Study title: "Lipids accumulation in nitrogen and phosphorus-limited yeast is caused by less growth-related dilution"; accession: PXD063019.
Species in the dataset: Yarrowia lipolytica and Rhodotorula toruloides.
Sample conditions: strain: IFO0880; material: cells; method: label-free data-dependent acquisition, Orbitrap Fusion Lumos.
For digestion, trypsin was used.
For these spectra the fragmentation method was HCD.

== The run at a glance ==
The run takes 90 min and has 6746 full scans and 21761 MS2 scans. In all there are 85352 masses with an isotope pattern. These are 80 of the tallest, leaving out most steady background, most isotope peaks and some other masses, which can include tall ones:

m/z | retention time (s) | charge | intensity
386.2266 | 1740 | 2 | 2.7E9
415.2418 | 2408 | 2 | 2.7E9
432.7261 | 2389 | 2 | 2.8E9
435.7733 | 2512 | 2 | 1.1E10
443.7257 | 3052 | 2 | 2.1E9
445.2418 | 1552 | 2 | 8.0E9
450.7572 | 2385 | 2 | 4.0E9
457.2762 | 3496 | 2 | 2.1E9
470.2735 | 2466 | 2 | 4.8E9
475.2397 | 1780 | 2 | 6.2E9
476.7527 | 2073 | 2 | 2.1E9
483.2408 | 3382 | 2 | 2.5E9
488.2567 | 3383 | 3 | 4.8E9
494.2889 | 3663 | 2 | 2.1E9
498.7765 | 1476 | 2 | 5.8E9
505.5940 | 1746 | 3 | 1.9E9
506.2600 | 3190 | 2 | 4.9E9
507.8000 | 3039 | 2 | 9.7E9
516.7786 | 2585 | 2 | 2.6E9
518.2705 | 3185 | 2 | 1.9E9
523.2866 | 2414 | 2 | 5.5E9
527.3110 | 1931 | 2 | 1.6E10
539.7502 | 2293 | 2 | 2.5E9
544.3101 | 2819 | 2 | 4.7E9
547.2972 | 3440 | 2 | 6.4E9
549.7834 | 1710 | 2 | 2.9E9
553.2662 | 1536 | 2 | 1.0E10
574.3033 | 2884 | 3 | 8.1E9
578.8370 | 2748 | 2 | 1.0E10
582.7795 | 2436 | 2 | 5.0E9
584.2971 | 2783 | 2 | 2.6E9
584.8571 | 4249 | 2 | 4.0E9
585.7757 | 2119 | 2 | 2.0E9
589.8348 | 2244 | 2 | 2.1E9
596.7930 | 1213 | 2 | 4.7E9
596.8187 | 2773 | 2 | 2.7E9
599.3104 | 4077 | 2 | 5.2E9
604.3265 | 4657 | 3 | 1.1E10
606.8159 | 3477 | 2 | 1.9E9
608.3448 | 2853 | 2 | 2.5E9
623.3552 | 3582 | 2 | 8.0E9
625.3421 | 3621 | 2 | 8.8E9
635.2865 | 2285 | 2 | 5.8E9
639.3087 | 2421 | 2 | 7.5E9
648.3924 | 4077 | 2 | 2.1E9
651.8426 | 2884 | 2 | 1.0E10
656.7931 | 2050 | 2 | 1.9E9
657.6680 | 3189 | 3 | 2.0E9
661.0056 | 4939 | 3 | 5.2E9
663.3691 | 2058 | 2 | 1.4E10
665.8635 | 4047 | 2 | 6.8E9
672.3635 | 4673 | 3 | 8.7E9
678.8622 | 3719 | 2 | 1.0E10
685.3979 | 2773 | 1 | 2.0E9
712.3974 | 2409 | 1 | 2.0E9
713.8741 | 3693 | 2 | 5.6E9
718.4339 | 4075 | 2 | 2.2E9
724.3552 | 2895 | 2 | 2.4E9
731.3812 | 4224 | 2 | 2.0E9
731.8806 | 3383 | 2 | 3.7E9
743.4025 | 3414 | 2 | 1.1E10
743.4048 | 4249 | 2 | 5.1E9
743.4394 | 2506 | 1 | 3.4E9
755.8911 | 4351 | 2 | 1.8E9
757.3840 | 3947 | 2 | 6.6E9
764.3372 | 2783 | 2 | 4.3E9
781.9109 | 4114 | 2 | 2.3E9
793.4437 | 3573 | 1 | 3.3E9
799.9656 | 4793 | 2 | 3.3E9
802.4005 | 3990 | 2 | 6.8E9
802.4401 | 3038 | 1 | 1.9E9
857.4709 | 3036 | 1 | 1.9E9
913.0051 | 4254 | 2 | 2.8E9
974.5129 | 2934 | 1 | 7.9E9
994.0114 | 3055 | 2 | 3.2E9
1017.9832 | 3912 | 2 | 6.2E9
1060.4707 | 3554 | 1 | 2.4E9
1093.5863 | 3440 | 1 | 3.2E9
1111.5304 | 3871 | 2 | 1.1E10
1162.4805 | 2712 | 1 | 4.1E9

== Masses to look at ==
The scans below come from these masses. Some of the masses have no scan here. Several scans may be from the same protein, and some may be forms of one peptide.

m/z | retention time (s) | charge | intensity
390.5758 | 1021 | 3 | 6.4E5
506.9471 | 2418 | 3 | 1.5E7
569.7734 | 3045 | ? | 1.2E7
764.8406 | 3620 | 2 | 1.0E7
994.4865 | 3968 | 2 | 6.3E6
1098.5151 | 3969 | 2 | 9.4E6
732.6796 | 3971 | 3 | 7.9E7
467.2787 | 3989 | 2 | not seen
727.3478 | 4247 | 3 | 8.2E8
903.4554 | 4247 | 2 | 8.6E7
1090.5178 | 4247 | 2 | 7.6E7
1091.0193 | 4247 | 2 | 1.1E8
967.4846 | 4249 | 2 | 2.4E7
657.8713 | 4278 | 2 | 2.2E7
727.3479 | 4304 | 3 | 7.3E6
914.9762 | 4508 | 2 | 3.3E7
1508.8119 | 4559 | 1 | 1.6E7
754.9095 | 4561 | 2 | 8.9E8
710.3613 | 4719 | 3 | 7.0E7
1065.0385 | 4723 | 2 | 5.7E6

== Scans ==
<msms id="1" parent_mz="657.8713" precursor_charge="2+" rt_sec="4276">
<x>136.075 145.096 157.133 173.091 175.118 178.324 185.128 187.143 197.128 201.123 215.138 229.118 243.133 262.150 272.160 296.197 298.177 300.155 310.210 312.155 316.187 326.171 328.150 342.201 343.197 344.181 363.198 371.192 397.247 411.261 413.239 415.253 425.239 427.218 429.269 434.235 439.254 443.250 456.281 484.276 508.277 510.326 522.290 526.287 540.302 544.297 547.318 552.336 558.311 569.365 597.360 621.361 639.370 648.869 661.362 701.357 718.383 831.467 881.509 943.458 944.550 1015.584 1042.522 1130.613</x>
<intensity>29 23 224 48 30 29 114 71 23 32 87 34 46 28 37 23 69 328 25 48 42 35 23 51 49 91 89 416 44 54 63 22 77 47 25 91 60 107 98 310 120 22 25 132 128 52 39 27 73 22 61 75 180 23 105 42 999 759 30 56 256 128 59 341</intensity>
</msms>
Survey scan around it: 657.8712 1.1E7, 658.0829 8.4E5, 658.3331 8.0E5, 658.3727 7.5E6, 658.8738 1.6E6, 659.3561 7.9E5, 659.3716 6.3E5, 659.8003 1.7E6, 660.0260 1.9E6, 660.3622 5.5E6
Peptide matches:
1) AIDALLGNLATSR [very high, 99%]
From: phosphoinositide 5-phosphatase (Rt10032_c08g3646, A0A511KGX8)
What each peak is:
145.10: int(AT-CO)
157.13: a2
173.09: int(AT)
175.12: y1
185.13: b2
201.12: int(ID-CO)
229.12: int(ID)
262.15: y2
272.16: a3
300.16: b3
343.20: a4
363.20: y3
371.19: b4
413.24: int(IDAL)
434.24: y4
456.28: a5
484.28: b5
547.32: y5
569.37: a6
597.36: b6
648.87: prec-H2O 2+
661.36: y6
701.36: y7-NH3
718.38: y7
831.47: y8
881.51: b9
944.55: y9
1015.58: y10
1130.61: y11

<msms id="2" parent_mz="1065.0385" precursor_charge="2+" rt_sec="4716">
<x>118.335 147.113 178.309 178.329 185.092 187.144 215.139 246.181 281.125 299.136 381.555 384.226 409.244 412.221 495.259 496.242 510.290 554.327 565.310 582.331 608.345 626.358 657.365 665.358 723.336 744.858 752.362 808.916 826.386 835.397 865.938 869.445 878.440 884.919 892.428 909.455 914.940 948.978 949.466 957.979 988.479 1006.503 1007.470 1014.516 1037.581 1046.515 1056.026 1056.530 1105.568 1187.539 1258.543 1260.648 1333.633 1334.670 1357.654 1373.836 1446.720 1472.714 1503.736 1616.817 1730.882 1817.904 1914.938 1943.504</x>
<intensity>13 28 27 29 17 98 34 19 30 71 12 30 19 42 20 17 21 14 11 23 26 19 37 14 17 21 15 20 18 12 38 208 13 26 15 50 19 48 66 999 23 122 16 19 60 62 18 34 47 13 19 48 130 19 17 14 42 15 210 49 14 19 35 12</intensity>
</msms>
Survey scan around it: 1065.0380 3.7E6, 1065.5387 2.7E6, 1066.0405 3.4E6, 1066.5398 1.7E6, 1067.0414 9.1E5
Peptide matches:
1) TLPSNLGLC(nem)VHPDFTYVK [very high, 99%]
From: Isoleucine--tRNA ligase, cytoplasmic (AAT19DRAFT_13446, A0A2T0AEL0)
What each peak is:
147.11: y1
185.09: int(PS)
187.14: a2
215.14: b2
246.18: y2
281.13: int(PSN-H2O)
299.14: int(PSN)
409.24: y3
412.22: int(LPSN)
495.26: b5-H2O
496.24: b5-NH3
510.29: y4
582.33: int(PSNLGL)
608.35: b6-H2O
626.36: b6
657.37: y5
665.36: b7-H2O
723.34: int(PDFTYV)
752.36: y12 2+
808.92: y13 2+
865.94: y14 2+
869.45: y7
909.46: y15 2+
948.98: y16-H2O 2+
949.47: y16-NH3 2+
957.98: y16 2+
988.48: y8-H2O
1006.50: y8
1007.47: b9-NH3
1014.52: y17 2+
1056.03: prec-H2O 2+
1056.53: prec-NH3 2+
1105.57: y9
1260.65: b11
1333.63: y10
1446.72: y11
1472.71: b13
1503.74: y12
1616.82: y13
1730.88: y14
1817.90: y15
1914.94: y16

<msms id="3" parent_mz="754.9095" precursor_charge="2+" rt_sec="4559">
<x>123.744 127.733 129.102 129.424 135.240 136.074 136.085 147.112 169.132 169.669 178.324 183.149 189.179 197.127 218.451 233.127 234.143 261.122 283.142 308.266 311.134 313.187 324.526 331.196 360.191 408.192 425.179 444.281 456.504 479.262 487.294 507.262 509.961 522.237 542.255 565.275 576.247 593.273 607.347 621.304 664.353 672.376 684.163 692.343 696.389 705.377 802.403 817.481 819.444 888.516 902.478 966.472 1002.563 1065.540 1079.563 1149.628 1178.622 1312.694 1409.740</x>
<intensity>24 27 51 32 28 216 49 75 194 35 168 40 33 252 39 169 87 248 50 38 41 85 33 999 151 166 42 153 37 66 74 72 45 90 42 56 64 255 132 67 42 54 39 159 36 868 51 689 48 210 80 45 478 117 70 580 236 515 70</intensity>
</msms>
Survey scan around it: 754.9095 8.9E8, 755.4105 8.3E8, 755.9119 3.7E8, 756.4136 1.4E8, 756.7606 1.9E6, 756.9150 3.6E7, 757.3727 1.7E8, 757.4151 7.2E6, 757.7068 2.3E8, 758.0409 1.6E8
Peptide matches:
1) VPYFNAPIYLPSK [very high, 99%]
From: H/ACA ribonucleoprotein complex subunit GAR1 (Rt10032_c02g0663, A0A511K9L0)
What each peak is:
129.10: y1-H2O
136.07: immonium Y
147.11: y1
169.13: a2
197.13: b2
233.13: int(PY-CO)
234.14: y2
261.12: int(PY)
313.19: y3-H2O
331.20: y3
360.19: b3
408.19: int(PYF)
425.18: int(YFN)
444.28: y4
479.26: a4
487.29: int(PIYL)
507.26: b4
522.24: int(PYFN)
593.27: int(PYFNA)
607.35: y5
621.30: b5
692.34: b6
705.38: y12 2+
817.48: y7
888.52: y8
902.48: b8
1002.56: y9
1065.54: b9
1149.63: y10
1178.62: b10
1312.69: y11
1409.74: y12

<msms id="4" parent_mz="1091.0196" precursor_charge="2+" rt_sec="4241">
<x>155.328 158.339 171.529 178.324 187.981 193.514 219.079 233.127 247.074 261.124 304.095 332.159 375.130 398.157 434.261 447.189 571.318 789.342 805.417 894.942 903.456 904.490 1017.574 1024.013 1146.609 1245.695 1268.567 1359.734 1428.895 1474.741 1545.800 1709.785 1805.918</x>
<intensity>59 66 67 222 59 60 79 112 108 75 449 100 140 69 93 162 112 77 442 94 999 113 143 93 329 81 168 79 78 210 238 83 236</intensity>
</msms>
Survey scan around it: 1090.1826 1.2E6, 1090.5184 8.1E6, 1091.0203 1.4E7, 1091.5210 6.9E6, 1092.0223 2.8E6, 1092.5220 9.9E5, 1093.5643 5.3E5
Peptide matches:
1) DMGAPYADNVELVSFHSISK isolated at M+1 [very high, 99%]
From: Glutamate pyruvate transaminase (FGENESH: predicted gene_10.293, A0A0K3CM97)
What each peak is:
219.08: a2
233.13: int(PY-CO)
247.07: b2
261.12: int(PY)
304.10: b3
332.16: int(APY)
375.13: b4
434.26: y4
447.19: int(PYAD)
571.32: y5
805.42: y7
894.94: y16-NH3 2+
903.46: y16 2+
904.49: y8
1017.57: y9
1024.01: y19-H2O 2+
1146.61: y10
1245.70: y11
1359.73: y12
1474.74: y13
1545.80: y14
1805.92: y16

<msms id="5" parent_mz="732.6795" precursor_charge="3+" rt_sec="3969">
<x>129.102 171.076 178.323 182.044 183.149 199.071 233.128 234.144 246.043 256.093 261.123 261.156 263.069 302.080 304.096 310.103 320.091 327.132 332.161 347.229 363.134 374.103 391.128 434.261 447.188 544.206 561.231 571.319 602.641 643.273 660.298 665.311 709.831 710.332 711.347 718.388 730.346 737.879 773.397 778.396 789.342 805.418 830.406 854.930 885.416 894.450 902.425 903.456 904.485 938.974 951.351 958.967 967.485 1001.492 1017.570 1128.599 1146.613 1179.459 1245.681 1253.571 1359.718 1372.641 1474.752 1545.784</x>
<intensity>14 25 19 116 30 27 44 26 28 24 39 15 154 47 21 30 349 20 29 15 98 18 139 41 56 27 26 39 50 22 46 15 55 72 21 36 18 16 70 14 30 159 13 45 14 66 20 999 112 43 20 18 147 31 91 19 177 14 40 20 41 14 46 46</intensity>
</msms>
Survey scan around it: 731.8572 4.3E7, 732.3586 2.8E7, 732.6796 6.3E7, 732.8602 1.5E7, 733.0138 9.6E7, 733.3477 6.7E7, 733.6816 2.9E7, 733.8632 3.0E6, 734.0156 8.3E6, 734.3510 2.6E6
Peptide matches:
1) DM(ox)GAPYADNVELVSFHSISK [very high, 99%]
From: Glutamate pyruvate transaminase (FGENESH: predicted gene_10.293, A0A0K3CM97)
What each peak is:
129.10: y1-H2O
199.07: b2-CH4SO
233.13: int(PY-CO)
234.14: y2
256.09: b3-CH4SO
261.12: int(PY)
263.07: b2
302.08: b3-H2O
320.09: b3
327.13: b4-CH4SO
332.16: int(APY)
347.23: y3
363.13: a4
391.13: b4
434.26: y4
447.19: int(PYAD)
561.23: int(PYADN)
571.32: y5
660.30: int(PYADNV)
711.35: prec-CH4SO 3+
718.39: y6
737.88: y13 2+
773.40: y14 2+
805.42: y7
854.93: y15 2+
894.45: y16-H2O 2+
903.46: y16 2+
904.49: y8
938.97: y17 2+
951.35: b9
958.97: y18-NH3 2+
967.49: y18 2+
1017.57: y9
1128.60: y10-H2O
1146.61: y10
1179.46: b11
1245.68: y11
1359.72: y12
1474.75: y13
1545.78: y14

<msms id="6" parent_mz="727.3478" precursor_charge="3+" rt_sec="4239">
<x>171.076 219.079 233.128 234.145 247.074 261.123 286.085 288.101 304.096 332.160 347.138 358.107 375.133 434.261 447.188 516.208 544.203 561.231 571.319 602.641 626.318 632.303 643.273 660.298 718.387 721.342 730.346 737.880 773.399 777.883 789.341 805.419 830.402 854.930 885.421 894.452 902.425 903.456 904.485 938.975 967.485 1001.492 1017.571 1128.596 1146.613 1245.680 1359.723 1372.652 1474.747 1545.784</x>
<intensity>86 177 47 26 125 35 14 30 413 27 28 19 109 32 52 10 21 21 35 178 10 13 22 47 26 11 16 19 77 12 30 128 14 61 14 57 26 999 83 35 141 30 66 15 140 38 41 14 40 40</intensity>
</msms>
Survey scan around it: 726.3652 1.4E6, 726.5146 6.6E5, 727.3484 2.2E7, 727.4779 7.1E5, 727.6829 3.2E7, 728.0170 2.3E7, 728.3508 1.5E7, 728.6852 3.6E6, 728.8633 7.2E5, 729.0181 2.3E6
Relative to scan 5, this peptide measures about 16.00 Da lighter. The peaks in common include scan 5's y13, y13 2+, y14, y14 2+, y15 2+, y16 2+, y17 2+ and y18 2+. Moved by the same mass: that scan's b2 to 247.07, b3 to 304.10, b4 to 375.13.
Peptide matches:
1) DMGAPYADNVELVSFHSISK [very high, 99%]
From: Glutamate pyruvate transaminase (FGENESH: predicted gene_10.293, A0A0K3CM97)
What each peak is:
219.08: a2
233.13: int(PY-CO)
234.15: y2
247.07: b2
261.12: int(PY)
286.09: b3-H2O
304.10: b3
332.16: int(APY)
347.14: a4
375.13: b4
434.26: y4
447.19: int(PYAD)
561.23: int(PYADN)
571.32: y5
626.32: y17 3+
660.30: int(PYADNV)
718.39: y6
721.34: prec-H2O 3+
737.88: y13 2+
773.40: y14 2+
805.42: y7
854.93: y15 2+
894.45: y16-H2O 2+
903.46: y16 2+
904.49: y8
938.98: y17 2+
967.49: y18 2+
1017.57: y9
1128.60: y10-H2O
1146.61: y10
1245.68: y11
1359.72: y12
1474.75: y13
1545.78: y14

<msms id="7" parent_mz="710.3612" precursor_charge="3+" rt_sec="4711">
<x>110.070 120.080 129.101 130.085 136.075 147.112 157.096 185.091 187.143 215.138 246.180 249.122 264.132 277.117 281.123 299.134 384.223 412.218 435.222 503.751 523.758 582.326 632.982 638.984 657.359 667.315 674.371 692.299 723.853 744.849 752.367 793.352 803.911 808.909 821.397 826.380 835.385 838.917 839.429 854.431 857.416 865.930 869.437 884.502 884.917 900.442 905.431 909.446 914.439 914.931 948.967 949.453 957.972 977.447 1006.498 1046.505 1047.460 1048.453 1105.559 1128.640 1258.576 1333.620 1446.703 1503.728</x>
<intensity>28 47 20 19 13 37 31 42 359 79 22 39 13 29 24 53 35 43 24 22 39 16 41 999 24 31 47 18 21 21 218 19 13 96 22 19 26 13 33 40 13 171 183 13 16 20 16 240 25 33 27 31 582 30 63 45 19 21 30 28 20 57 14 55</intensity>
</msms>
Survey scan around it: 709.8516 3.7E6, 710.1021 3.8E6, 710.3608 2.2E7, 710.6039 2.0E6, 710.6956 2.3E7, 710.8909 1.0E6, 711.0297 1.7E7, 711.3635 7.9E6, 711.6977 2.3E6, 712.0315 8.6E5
The same neutral mass as scan 2, at another charge and at about the same time. Recurring here: scan 2's y10, y11, y12, y12 2+, y13 2+, y14 2+, y15 2+ and y16 2+.
Peptide matches:
1) TLPSNLGLC(nem)VHPDFTYVK [very high, 99%]
From: Isoleucine--tRNA ligase, cytoplasmic (AAT19DRAFT_13446, A0A2T0AEL0)
What each peak is:
110.07: immonium H
120.08: immonium F
129.10: y1-H2O
130.09: y1-NH3
136.08: immonium Y
147.11: y1
157.10: int(PS-CO)
185.09: int(PS)
187.14: a2
215.14: b2
246.18: y2
249.12: int(FT)
281.12: int(PSN-H2O)
299.13: int(PSN)
412.22: int(LPSN)
435.22: y7 2+
503.75: y8 2+
582.33: int(PSNLGL)
638.98: y16 3+
657.36: y5
667.32: y10 2+
723.85: y11 2+
752.37: y12 2+
808.91: y13 2+
857.42: y14-NH3 2+
865.93: y14 2+
869.44: y7
900.44: y15-H2O 2+
909.45: y15 2+
948.97: y16-H2O 2+
949.45: y16-NH3 2+
957.97: y16 2+
1006.50: y8
1105.56: y9
1333.62: y10
1446.70: y11
1503.73: y12

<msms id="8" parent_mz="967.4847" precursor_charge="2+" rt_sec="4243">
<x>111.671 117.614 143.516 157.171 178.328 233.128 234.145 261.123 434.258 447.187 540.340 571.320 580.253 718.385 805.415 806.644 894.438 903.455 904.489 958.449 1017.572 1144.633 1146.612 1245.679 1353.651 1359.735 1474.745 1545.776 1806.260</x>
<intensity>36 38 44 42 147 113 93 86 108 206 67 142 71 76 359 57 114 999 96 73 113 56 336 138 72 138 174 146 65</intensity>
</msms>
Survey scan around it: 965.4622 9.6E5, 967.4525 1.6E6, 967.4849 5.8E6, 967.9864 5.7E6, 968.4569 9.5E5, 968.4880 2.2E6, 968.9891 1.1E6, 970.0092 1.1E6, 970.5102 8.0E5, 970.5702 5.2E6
Against scan 6, the neutral mass is about 246.07 Da lighter. The peaks in common include that scan's y8, y9, y10, y11, y12, y13, y14 and y16 2+.
Peptide matches:
1) GAPYADNVELVSFHSISK [very high, 99%]
From: Glutamate pyruvate transaminase (FGENESH: predicted gene_10.293, A0A0K3CM97)
What each peak is:
233.13: int(PY-CO)
234.15: y2
261.12: int(PY)
434.26: y4
447.19: int(PYAD)
571.32: y5
718.39: y6
805.42: y7
894.44: b17 2+
903.46: y16 2+
904.49: y8
1017.57: y9
1146.61: y10
1245.68: y11
1359.74: y12
1474.75: y13
1545.78: y14

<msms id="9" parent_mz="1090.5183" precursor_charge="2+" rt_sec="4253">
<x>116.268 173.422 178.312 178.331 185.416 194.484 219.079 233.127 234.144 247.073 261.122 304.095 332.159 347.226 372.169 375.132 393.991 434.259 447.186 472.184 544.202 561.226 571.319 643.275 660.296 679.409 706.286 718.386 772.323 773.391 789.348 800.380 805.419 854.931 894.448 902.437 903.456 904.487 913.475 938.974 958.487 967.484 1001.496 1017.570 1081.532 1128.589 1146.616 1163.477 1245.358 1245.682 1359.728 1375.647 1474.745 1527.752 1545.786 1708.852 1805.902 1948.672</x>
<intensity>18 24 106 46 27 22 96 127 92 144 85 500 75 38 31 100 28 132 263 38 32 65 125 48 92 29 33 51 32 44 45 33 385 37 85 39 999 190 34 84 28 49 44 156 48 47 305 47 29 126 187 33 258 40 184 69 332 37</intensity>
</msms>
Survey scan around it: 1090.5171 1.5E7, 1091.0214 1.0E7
The same neutral mass as scan 6, at another charge and at about the same time. Recurring here: scan 6's y12, y13, y14, y14 2+, y15 2+, y16 2+, y17 2+ and y18 2+.
Peptide matches:
1) DMGAPYADNVELVSFHSISK [very high, 99%]
From: Glutamate pyruvate transaminase (FGENESH: predicted gene_10.293, A0A0K3CM97)
What each peak is:
219.08: a2
233.13: int(PY-CO)
234.14: y2
247.07: b2
261.12: int(PY)
304.10: b3
332.16: int(APY)
347.23: y3
375.13: b4
434.26: y4
447.19: int(PYAD)
472.18: b5
561.23: int(PYADN)
571.32: y5
660.30: int(PYADNV)
706.29: b7
718.39: y6
773.39: y14 2+
805.42: y7
854.93: y15 2+
894.45: y16-H2O 2+
903.46: y16 2+
904.49: y8
938.97: y17 2+
958.49: y18-H2O 2+
967.48: y18 2+
1017.57: y9
1146.62: y10
1245.68: y11
1359.73: y12
1474.75: y13
1545.79: y14
1708.85: y15
1805.90: y16

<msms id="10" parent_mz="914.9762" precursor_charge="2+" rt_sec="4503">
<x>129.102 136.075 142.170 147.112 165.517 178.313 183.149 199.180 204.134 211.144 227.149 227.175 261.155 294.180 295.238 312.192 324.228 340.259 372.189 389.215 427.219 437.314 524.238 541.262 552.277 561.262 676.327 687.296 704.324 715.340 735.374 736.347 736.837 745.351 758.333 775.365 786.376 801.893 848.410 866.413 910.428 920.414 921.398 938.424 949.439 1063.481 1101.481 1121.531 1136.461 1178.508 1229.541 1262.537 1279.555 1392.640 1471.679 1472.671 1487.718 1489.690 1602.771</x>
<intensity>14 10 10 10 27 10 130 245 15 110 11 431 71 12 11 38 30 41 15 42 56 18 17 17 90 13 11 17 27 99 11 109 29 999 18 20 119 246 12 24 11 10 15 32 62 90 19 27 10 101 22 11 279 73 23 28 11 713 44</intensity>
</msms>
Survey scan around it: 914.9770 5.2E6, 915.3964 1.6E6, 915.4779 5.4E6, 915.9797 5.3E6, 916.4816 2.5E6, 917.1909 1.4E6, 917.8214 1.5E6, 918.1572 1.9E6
Peptide matches:
1) LIIPLTDNYAYYQGGK [very high, 99%]
From: a variant or close relative of H/ACA ribonucleoprotein complex subunit GAR1 (Rt10032_c02g0663, A0A511K9L0)
What each peak is:
129.10: y1-H2O
136.08: immonium Y
147.11: y1
183.15: int(IP-CO)
199.18: a2
204.13: y2
211.14: int(IP)
227.18: b2
261.16: y3
294.18: int(PLT-H2O)
312.19: int(PLT)
324.23: int(IIP)
340.26: b3
372.19: y4-NH3
389.22: y4
427.22: int(PLTD)
437.31: b4
541.26: int(PLTDN)
552.28: y5
704.32: int(PLTDNY)
715.34: y6
736.35: y13-H2O 2+
736.84: y13-NH3 2+
745.35: y13 2+
786.38: y7
801.89: y14 2+
949.44: y8
1063.48: y9
1178.51: y10
1262.54: y11-NH3
1279.56: y11
1392.64: y12
1471.68: y13-H2O
1472.67: y13-NH3
1489.69: y13
1602.77: y14

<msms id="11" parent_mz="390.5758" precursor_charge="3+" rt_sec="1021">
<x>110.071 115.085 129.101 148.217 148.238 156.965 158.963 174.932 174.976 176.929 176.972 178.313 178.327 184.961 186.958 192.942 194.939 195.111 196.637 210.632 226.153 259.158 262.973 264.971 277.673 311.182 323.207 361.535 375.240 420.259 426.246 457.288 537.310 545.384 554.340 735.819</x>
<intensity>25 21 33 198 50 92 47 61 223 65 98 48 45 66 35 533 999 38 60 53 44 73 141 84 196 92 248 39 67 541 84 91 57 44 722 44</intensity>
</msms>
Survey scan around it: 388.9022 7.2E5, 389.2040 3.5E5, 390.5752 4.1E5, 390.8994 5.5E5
Peptide matches:
1) KPPPPVPGRPK [very high, 99%]
From: phosphoinositide 5-phosphatase (Rt10032_c08g3646, A0A511KGX8)
What each peak is:
129.10: y1-H2O
210.63: b4 2+
226.15: b2
259.16: b5 2+
277.67: y5 2+
311.18: int(PGR)
323.21: b3
420.26: b4
457.29: y4
537.31: y5-NH3
554.34: y5

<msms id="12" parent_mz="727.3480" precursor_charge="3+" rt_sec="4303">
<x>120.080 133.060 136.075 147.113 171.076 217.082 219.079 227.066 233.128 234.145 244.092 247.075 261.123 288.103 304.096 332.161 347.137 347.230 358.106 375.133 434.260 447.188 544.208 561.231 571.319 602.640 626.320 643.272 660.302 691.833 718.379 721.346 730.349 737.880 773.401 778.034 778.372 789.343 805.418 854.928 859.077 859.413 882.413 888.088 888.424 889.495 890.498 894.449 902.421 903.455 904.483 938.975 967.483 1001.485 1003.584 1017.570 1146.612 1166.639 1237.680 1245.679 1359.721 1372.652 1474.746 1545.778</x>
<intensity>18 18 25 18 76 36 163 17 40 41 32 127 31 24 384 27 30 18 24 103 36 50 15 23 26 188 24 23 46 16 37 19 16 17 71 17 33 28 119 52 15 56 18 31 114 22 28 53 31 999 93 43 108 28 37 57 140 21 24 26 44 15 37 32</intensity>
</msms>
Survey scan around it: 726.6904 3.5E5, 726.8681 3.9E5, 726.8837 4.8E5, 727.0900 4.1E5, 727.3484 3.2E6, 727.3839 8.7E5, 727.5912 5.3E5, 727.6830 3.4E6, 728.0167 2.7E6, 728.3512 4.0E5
The same neutral mass as scan 9, in a different charge state. Recurring here: that scan's y12, y13, y14, y14 2+, y15 2+, y16 2+, y17 2+ and y18 2+.
Peptide matches:
1) DMGAPYADNVELVSFHSISK [very high, 99%]
From: Glutamate pyruvate transaminase (FGENESH: predicted gene_10.293, A0A0K3CM97)
What each peak is:
120.08: immonium F
136.08: immonium Y
147.11: y1
219.08: a2
233.13: int(PY-CO)
234.15: y2
247.08: b2
261.12: int(PY)
304.10: b3
332.16: int(APY)
347.14: a4
347.23: y3
375.13: b4
434.26: y4
447.19: int(PYAD)
561.23: int(PYADN)
571.32: y5
626.32: y17 3+
660.30: int(PYADNV)
718.38: y6
721.35: prec-H2O 3+
737.88: y13 2+
773.40: y14 2+
805.42: y7
854.93: y15 2+
894.45: y16-H2O 2+
903.46: y16 2+
904.48: y8
938.98: y17 2+
967.48: y18 2+
1017.57: y9
1146.61: y10
1245.68: y11
1359.72: y12
1474.75: y13
1545.78: y14

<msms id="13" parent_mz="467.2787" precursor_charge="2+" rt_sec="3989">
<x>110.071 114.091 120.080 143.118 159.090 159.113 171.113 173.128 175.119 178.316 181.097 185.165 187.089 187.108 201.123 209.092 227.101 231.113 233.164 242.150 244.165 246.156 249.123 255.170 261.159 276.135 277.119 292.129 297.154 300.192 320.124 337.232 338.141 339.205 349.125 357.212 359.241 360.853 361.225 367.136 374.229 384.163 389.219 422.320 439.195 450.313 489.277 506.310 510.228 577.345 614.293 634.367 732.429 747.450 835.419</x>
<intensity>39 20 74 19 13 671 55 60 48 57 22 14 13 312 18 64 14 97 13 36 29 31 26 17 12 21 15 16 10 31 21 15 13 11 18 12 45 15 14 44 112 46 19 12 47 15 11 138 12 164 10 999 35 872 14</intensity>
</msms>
Peptide matches:
1) SVIGAFLAR [very high, 99%]
From: Serine/threonine-protein phosphatase (Rt10032_c25g6763, A0A511KS71)
What each peak is:
120.08: immonium F
143.12: int(IG-CO)
159.11: a2
171.11: int(IG)
175.12: y1
187.11: b2
233.16: int(FL-CO)
242.15: int(IGA)
246.16: y2
261.16: int(FL)
276.14: int(GAF)
300.19: b3
339.21: b4-H2O
357.21: b4
359.24: y3
374.23: y7 2+
389.22: int(IGAF)
489.28: y4-NH3
506.31: y4
577.35: y5
634.37: y6
747.45: y7

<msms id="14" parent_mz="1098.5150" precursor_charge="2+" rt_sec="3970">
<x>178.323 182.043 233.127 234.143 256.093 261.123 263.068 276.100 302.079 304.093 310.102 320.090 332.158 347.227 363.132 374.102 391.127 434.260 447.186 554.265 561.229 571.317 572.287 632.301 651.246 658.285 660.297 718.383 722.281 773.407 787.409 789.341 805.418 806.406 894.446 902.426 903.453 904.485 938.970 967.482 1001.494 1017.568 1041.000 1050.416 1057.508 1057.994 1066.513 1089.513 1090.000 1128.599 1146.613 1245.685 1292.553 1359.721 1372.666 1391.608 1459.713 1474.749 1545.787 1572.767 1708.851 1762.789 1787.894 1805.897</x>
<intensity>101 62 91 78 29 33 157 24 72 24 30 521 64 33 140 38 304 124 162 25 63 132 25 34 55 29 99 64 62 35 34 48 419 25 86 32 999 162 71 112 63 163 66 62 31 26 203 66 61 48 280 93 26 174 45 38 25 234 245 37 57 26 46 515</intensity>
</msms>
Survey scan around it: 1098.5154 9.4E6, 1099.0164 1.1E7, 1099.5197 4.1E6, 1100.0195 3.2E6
Same neutral mass as scan 5, at another charge and at about the same time. Shared peaks include that scan's y10, y11, y12, y13, y14, y16 2+, y17 2+ and y18 2+.
Peptide matches:
1) DM(ox)GAPYADNVELVSFHSISK [very high, 99%]
From: Glutamate pyruvate transaminase (FGENESH: predicted gene_10.293, A0A0K3CM97)
What each peak is:
233.13: int(PY-CO)
234.14: y2
256.09: b3-CH4SO
261.12: int(PY)
263.07: b2
276.10: int(M(ox)GA)
302.08: b3-H2O
320.09: b3
332.16: int(APY)
347.23: y3
363.13: a4
391.13: b4
434.26: y4
447.19: int(PYAD)
561.23: int(PYADN)
571.32: y5
651.25: b6
658.29: b7-CH4SO
660.30: int(PYADNV)
718.38: y6
722.28: b7
787.41: y7-H2O
805.42: y7
894.45: y16-H2O 2+
903.45: y16 2+
904.49: y8
938.97: y17 2+
967.48: y18 2+
1017.57: y9
1041.00: y19 2+
1050.42: b10
1066.51: prec-CH4SO 2+
1089.51: prec-H2O 2+
1090.00: prec-NH3 2+
1128.60: y10-H2O
1146.61: y10
1245.69: y11
1292.55: b12
1359.72: y12
1391.61: b13
1474.75: y13
1545.79: y14
1708.85: y15
1787.89: y16-H2O
1805.90: y16

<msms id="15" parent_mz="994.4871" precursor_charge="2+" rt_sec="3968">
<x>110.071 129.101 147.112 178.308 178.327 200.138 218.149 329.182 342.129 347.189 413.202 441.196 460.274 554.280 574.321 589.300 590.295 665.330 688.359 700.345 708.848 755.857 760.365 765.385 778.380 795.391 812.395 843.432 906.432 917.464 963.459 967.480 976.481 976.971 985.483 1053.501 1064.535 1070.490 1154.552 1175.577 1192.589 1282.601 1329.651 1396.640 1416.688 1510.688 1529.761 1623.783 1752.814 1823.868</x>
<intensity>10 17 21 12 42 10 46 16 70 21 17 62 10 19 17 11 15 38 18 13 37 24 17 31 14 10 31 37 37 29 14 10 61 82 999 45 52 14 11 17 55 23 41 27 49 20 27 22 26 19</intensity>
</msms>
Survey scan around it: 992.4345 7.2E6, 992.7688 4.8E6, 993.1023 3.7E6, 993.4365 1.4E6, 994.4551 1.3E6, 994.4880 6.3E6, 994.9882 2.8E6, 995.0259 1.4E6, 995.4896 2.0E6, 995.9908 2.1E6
Peptide matches: no peptide assigned

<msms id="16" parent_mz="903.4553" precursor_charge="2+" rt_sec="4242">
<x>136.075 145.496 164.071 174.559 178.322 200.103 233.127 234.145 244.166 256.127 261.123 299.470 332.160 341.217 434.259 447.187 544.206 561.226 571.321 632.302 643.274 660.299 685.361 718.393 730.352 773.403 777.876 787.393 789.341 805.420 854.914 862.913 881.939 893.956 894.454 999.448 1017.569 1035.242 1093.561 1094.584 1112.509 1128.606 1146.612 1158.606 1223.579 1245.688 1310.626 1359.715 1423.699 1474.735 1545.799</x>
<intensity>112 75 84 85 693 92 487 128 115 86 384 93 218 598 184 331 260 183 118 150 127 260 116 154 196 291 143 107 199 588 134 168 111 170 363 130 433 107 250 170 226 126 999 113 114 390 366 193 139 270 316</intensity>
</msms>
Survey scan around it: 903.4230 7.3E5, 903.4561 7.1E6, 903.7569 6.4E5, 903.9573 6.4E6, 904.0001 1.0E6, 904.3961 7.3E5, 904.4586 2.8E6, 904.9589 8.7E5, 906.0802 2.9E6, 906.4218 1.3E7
Compared with scan 8, the neutral mass is about 128.06 Da lighter. The two peak together, so the shorter may have broken off the longer in the ion source. Recurring here: that scan's y6, y7, y9, y10, y11, y12, y13 and y14.
Peptide matches:
1) PYADNVELVSFHSISK [very high, 99%]
From: Glutamate pyruvate transaminase (FGENESH: predicted gene_10.293, A0A0K3CM97)
What each peak is:
136.08: immonium Y
233.13: a2
234.15: y2
261.12: b2
332.16: b3
434.26: y4
447.19: b4
544.21: b5-NH3
561.23: b5
571.32: y5
632.30: a6
643.27: b6-NH3
660.30: b6
718.39: y6
730.35: b13 2+
773.40: y14 2+
777.88: b14-H2O 2+
789.34: b7
805.42: y7
854.91: y15 2+
894.45: prec-H2O 2+
1017.57: y9
1128.61: y10-H2O
1146.61: y10
1245.69: y11
1359.72: y12
1474.74: y13
1545.80: y14

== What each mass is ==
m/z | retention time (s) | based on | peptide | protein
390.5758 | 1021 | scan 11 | KPPPPVPGRPK | phosphoinositide 5-phosphatase (A0A511KGX8)
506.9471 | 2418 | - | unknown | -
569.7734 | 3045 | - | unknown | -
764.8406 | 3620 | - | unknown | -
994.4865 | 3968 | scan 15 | unknown | -
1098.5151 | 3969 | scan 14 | DM(ox)GAPYADNVELVSFHSISK | Glutamate pyruvate transaminase (A0A0K3CM97)
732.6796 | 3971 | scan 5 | DM(ox)GAPYADNVELVSFHSISK | Glutamate pyruvate transaminase (A0A0K3CM97)
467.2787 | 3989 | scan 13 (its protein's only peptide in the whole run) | SVIGAFLAR | Serine/threonine-protein phosphatase (A0A511KS71) (rests on one peptide)
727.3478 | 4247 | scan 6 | DMGAPYADNVELVSFHSISK | Glutamate pyruvate transaminase (A0A0K3CM97)
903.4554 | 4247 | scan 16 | PYADNVELVSFHSISK | Glutamate pyruvate transaminase (A0A0K3CM97)
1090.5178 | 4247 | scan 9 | DMGAPYADNVELVSFHSISK | Glutamate pyruvate transaminase (A0A0K3CM97)
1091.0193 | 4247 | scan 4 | DMGAPYADNVELVSFHSISK isolated at M+1 | Glutamate pyruvate transaminase (A0A0K3CM97)
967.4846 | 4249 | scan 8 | GAPYADNVELVSFHSISK | Glutamate pyruvate transaminase (A0A0K3CM97)
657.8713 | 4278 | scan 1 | AIDALLGNLATSR | phosphoinositide 5-phosphatase (A0A511KGX8)
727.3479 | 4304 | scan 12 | DMGAPYADNVELVSFHSISK | Glutamate pyruvate transaminase (A0A0K3CM97)
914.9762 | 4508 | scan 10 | LIIPLTDNYAYYQGGK | a variant or close relative of H/ACA ribonucleoprotein complex subunit GAR1 (A0A511K9L0)
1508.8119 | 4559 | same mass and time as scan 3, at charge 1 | VPYFNAPIYLPSK | H/ACA ribonucleoprotein complex subunit GAR1 (A0A511K9L0)
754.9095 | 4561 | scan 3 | VPYFNAPIYLPSK | H/ACA ribonucleoprotein complex subunit GAR1 (A0A511K9L0)
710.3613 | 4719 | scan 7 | TLPSNLGLC(nem)VHPDFTYVK | Isoleucine--tRNA ligase, cytoplasmic (A0A2T0AEL0)
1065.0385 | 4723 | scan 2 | TLPSNLGLC(nem)VHPDFTYVK | Isoleucine--tRNA ligase, cytoplasmic (A0A2T0AEL0)

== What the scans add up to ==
- Scans 1 and 11: 2 peptides of phosphoinositide 5-phosphatase (Rt10032_c08g3646, A0A511KGX8). These scans cover residues 587-599 and 1116-1126 of its 1261 residues.
- Scans 3 and 10: 2 peptides of H/ACA ribonucleoprotein complex subunit GAR1 (Rt10032_c02g0663, A0A511K9L0) or of its close relatives.
- Scans 4, 5, 6, 8, 9, 12, 14 and 16: 3 peptides of Glutamate pyruvate transaminase (FGENESH: predicted gene_10.293, A0A0K3CM97). These scans cover residues 332-351 of its 531 residues.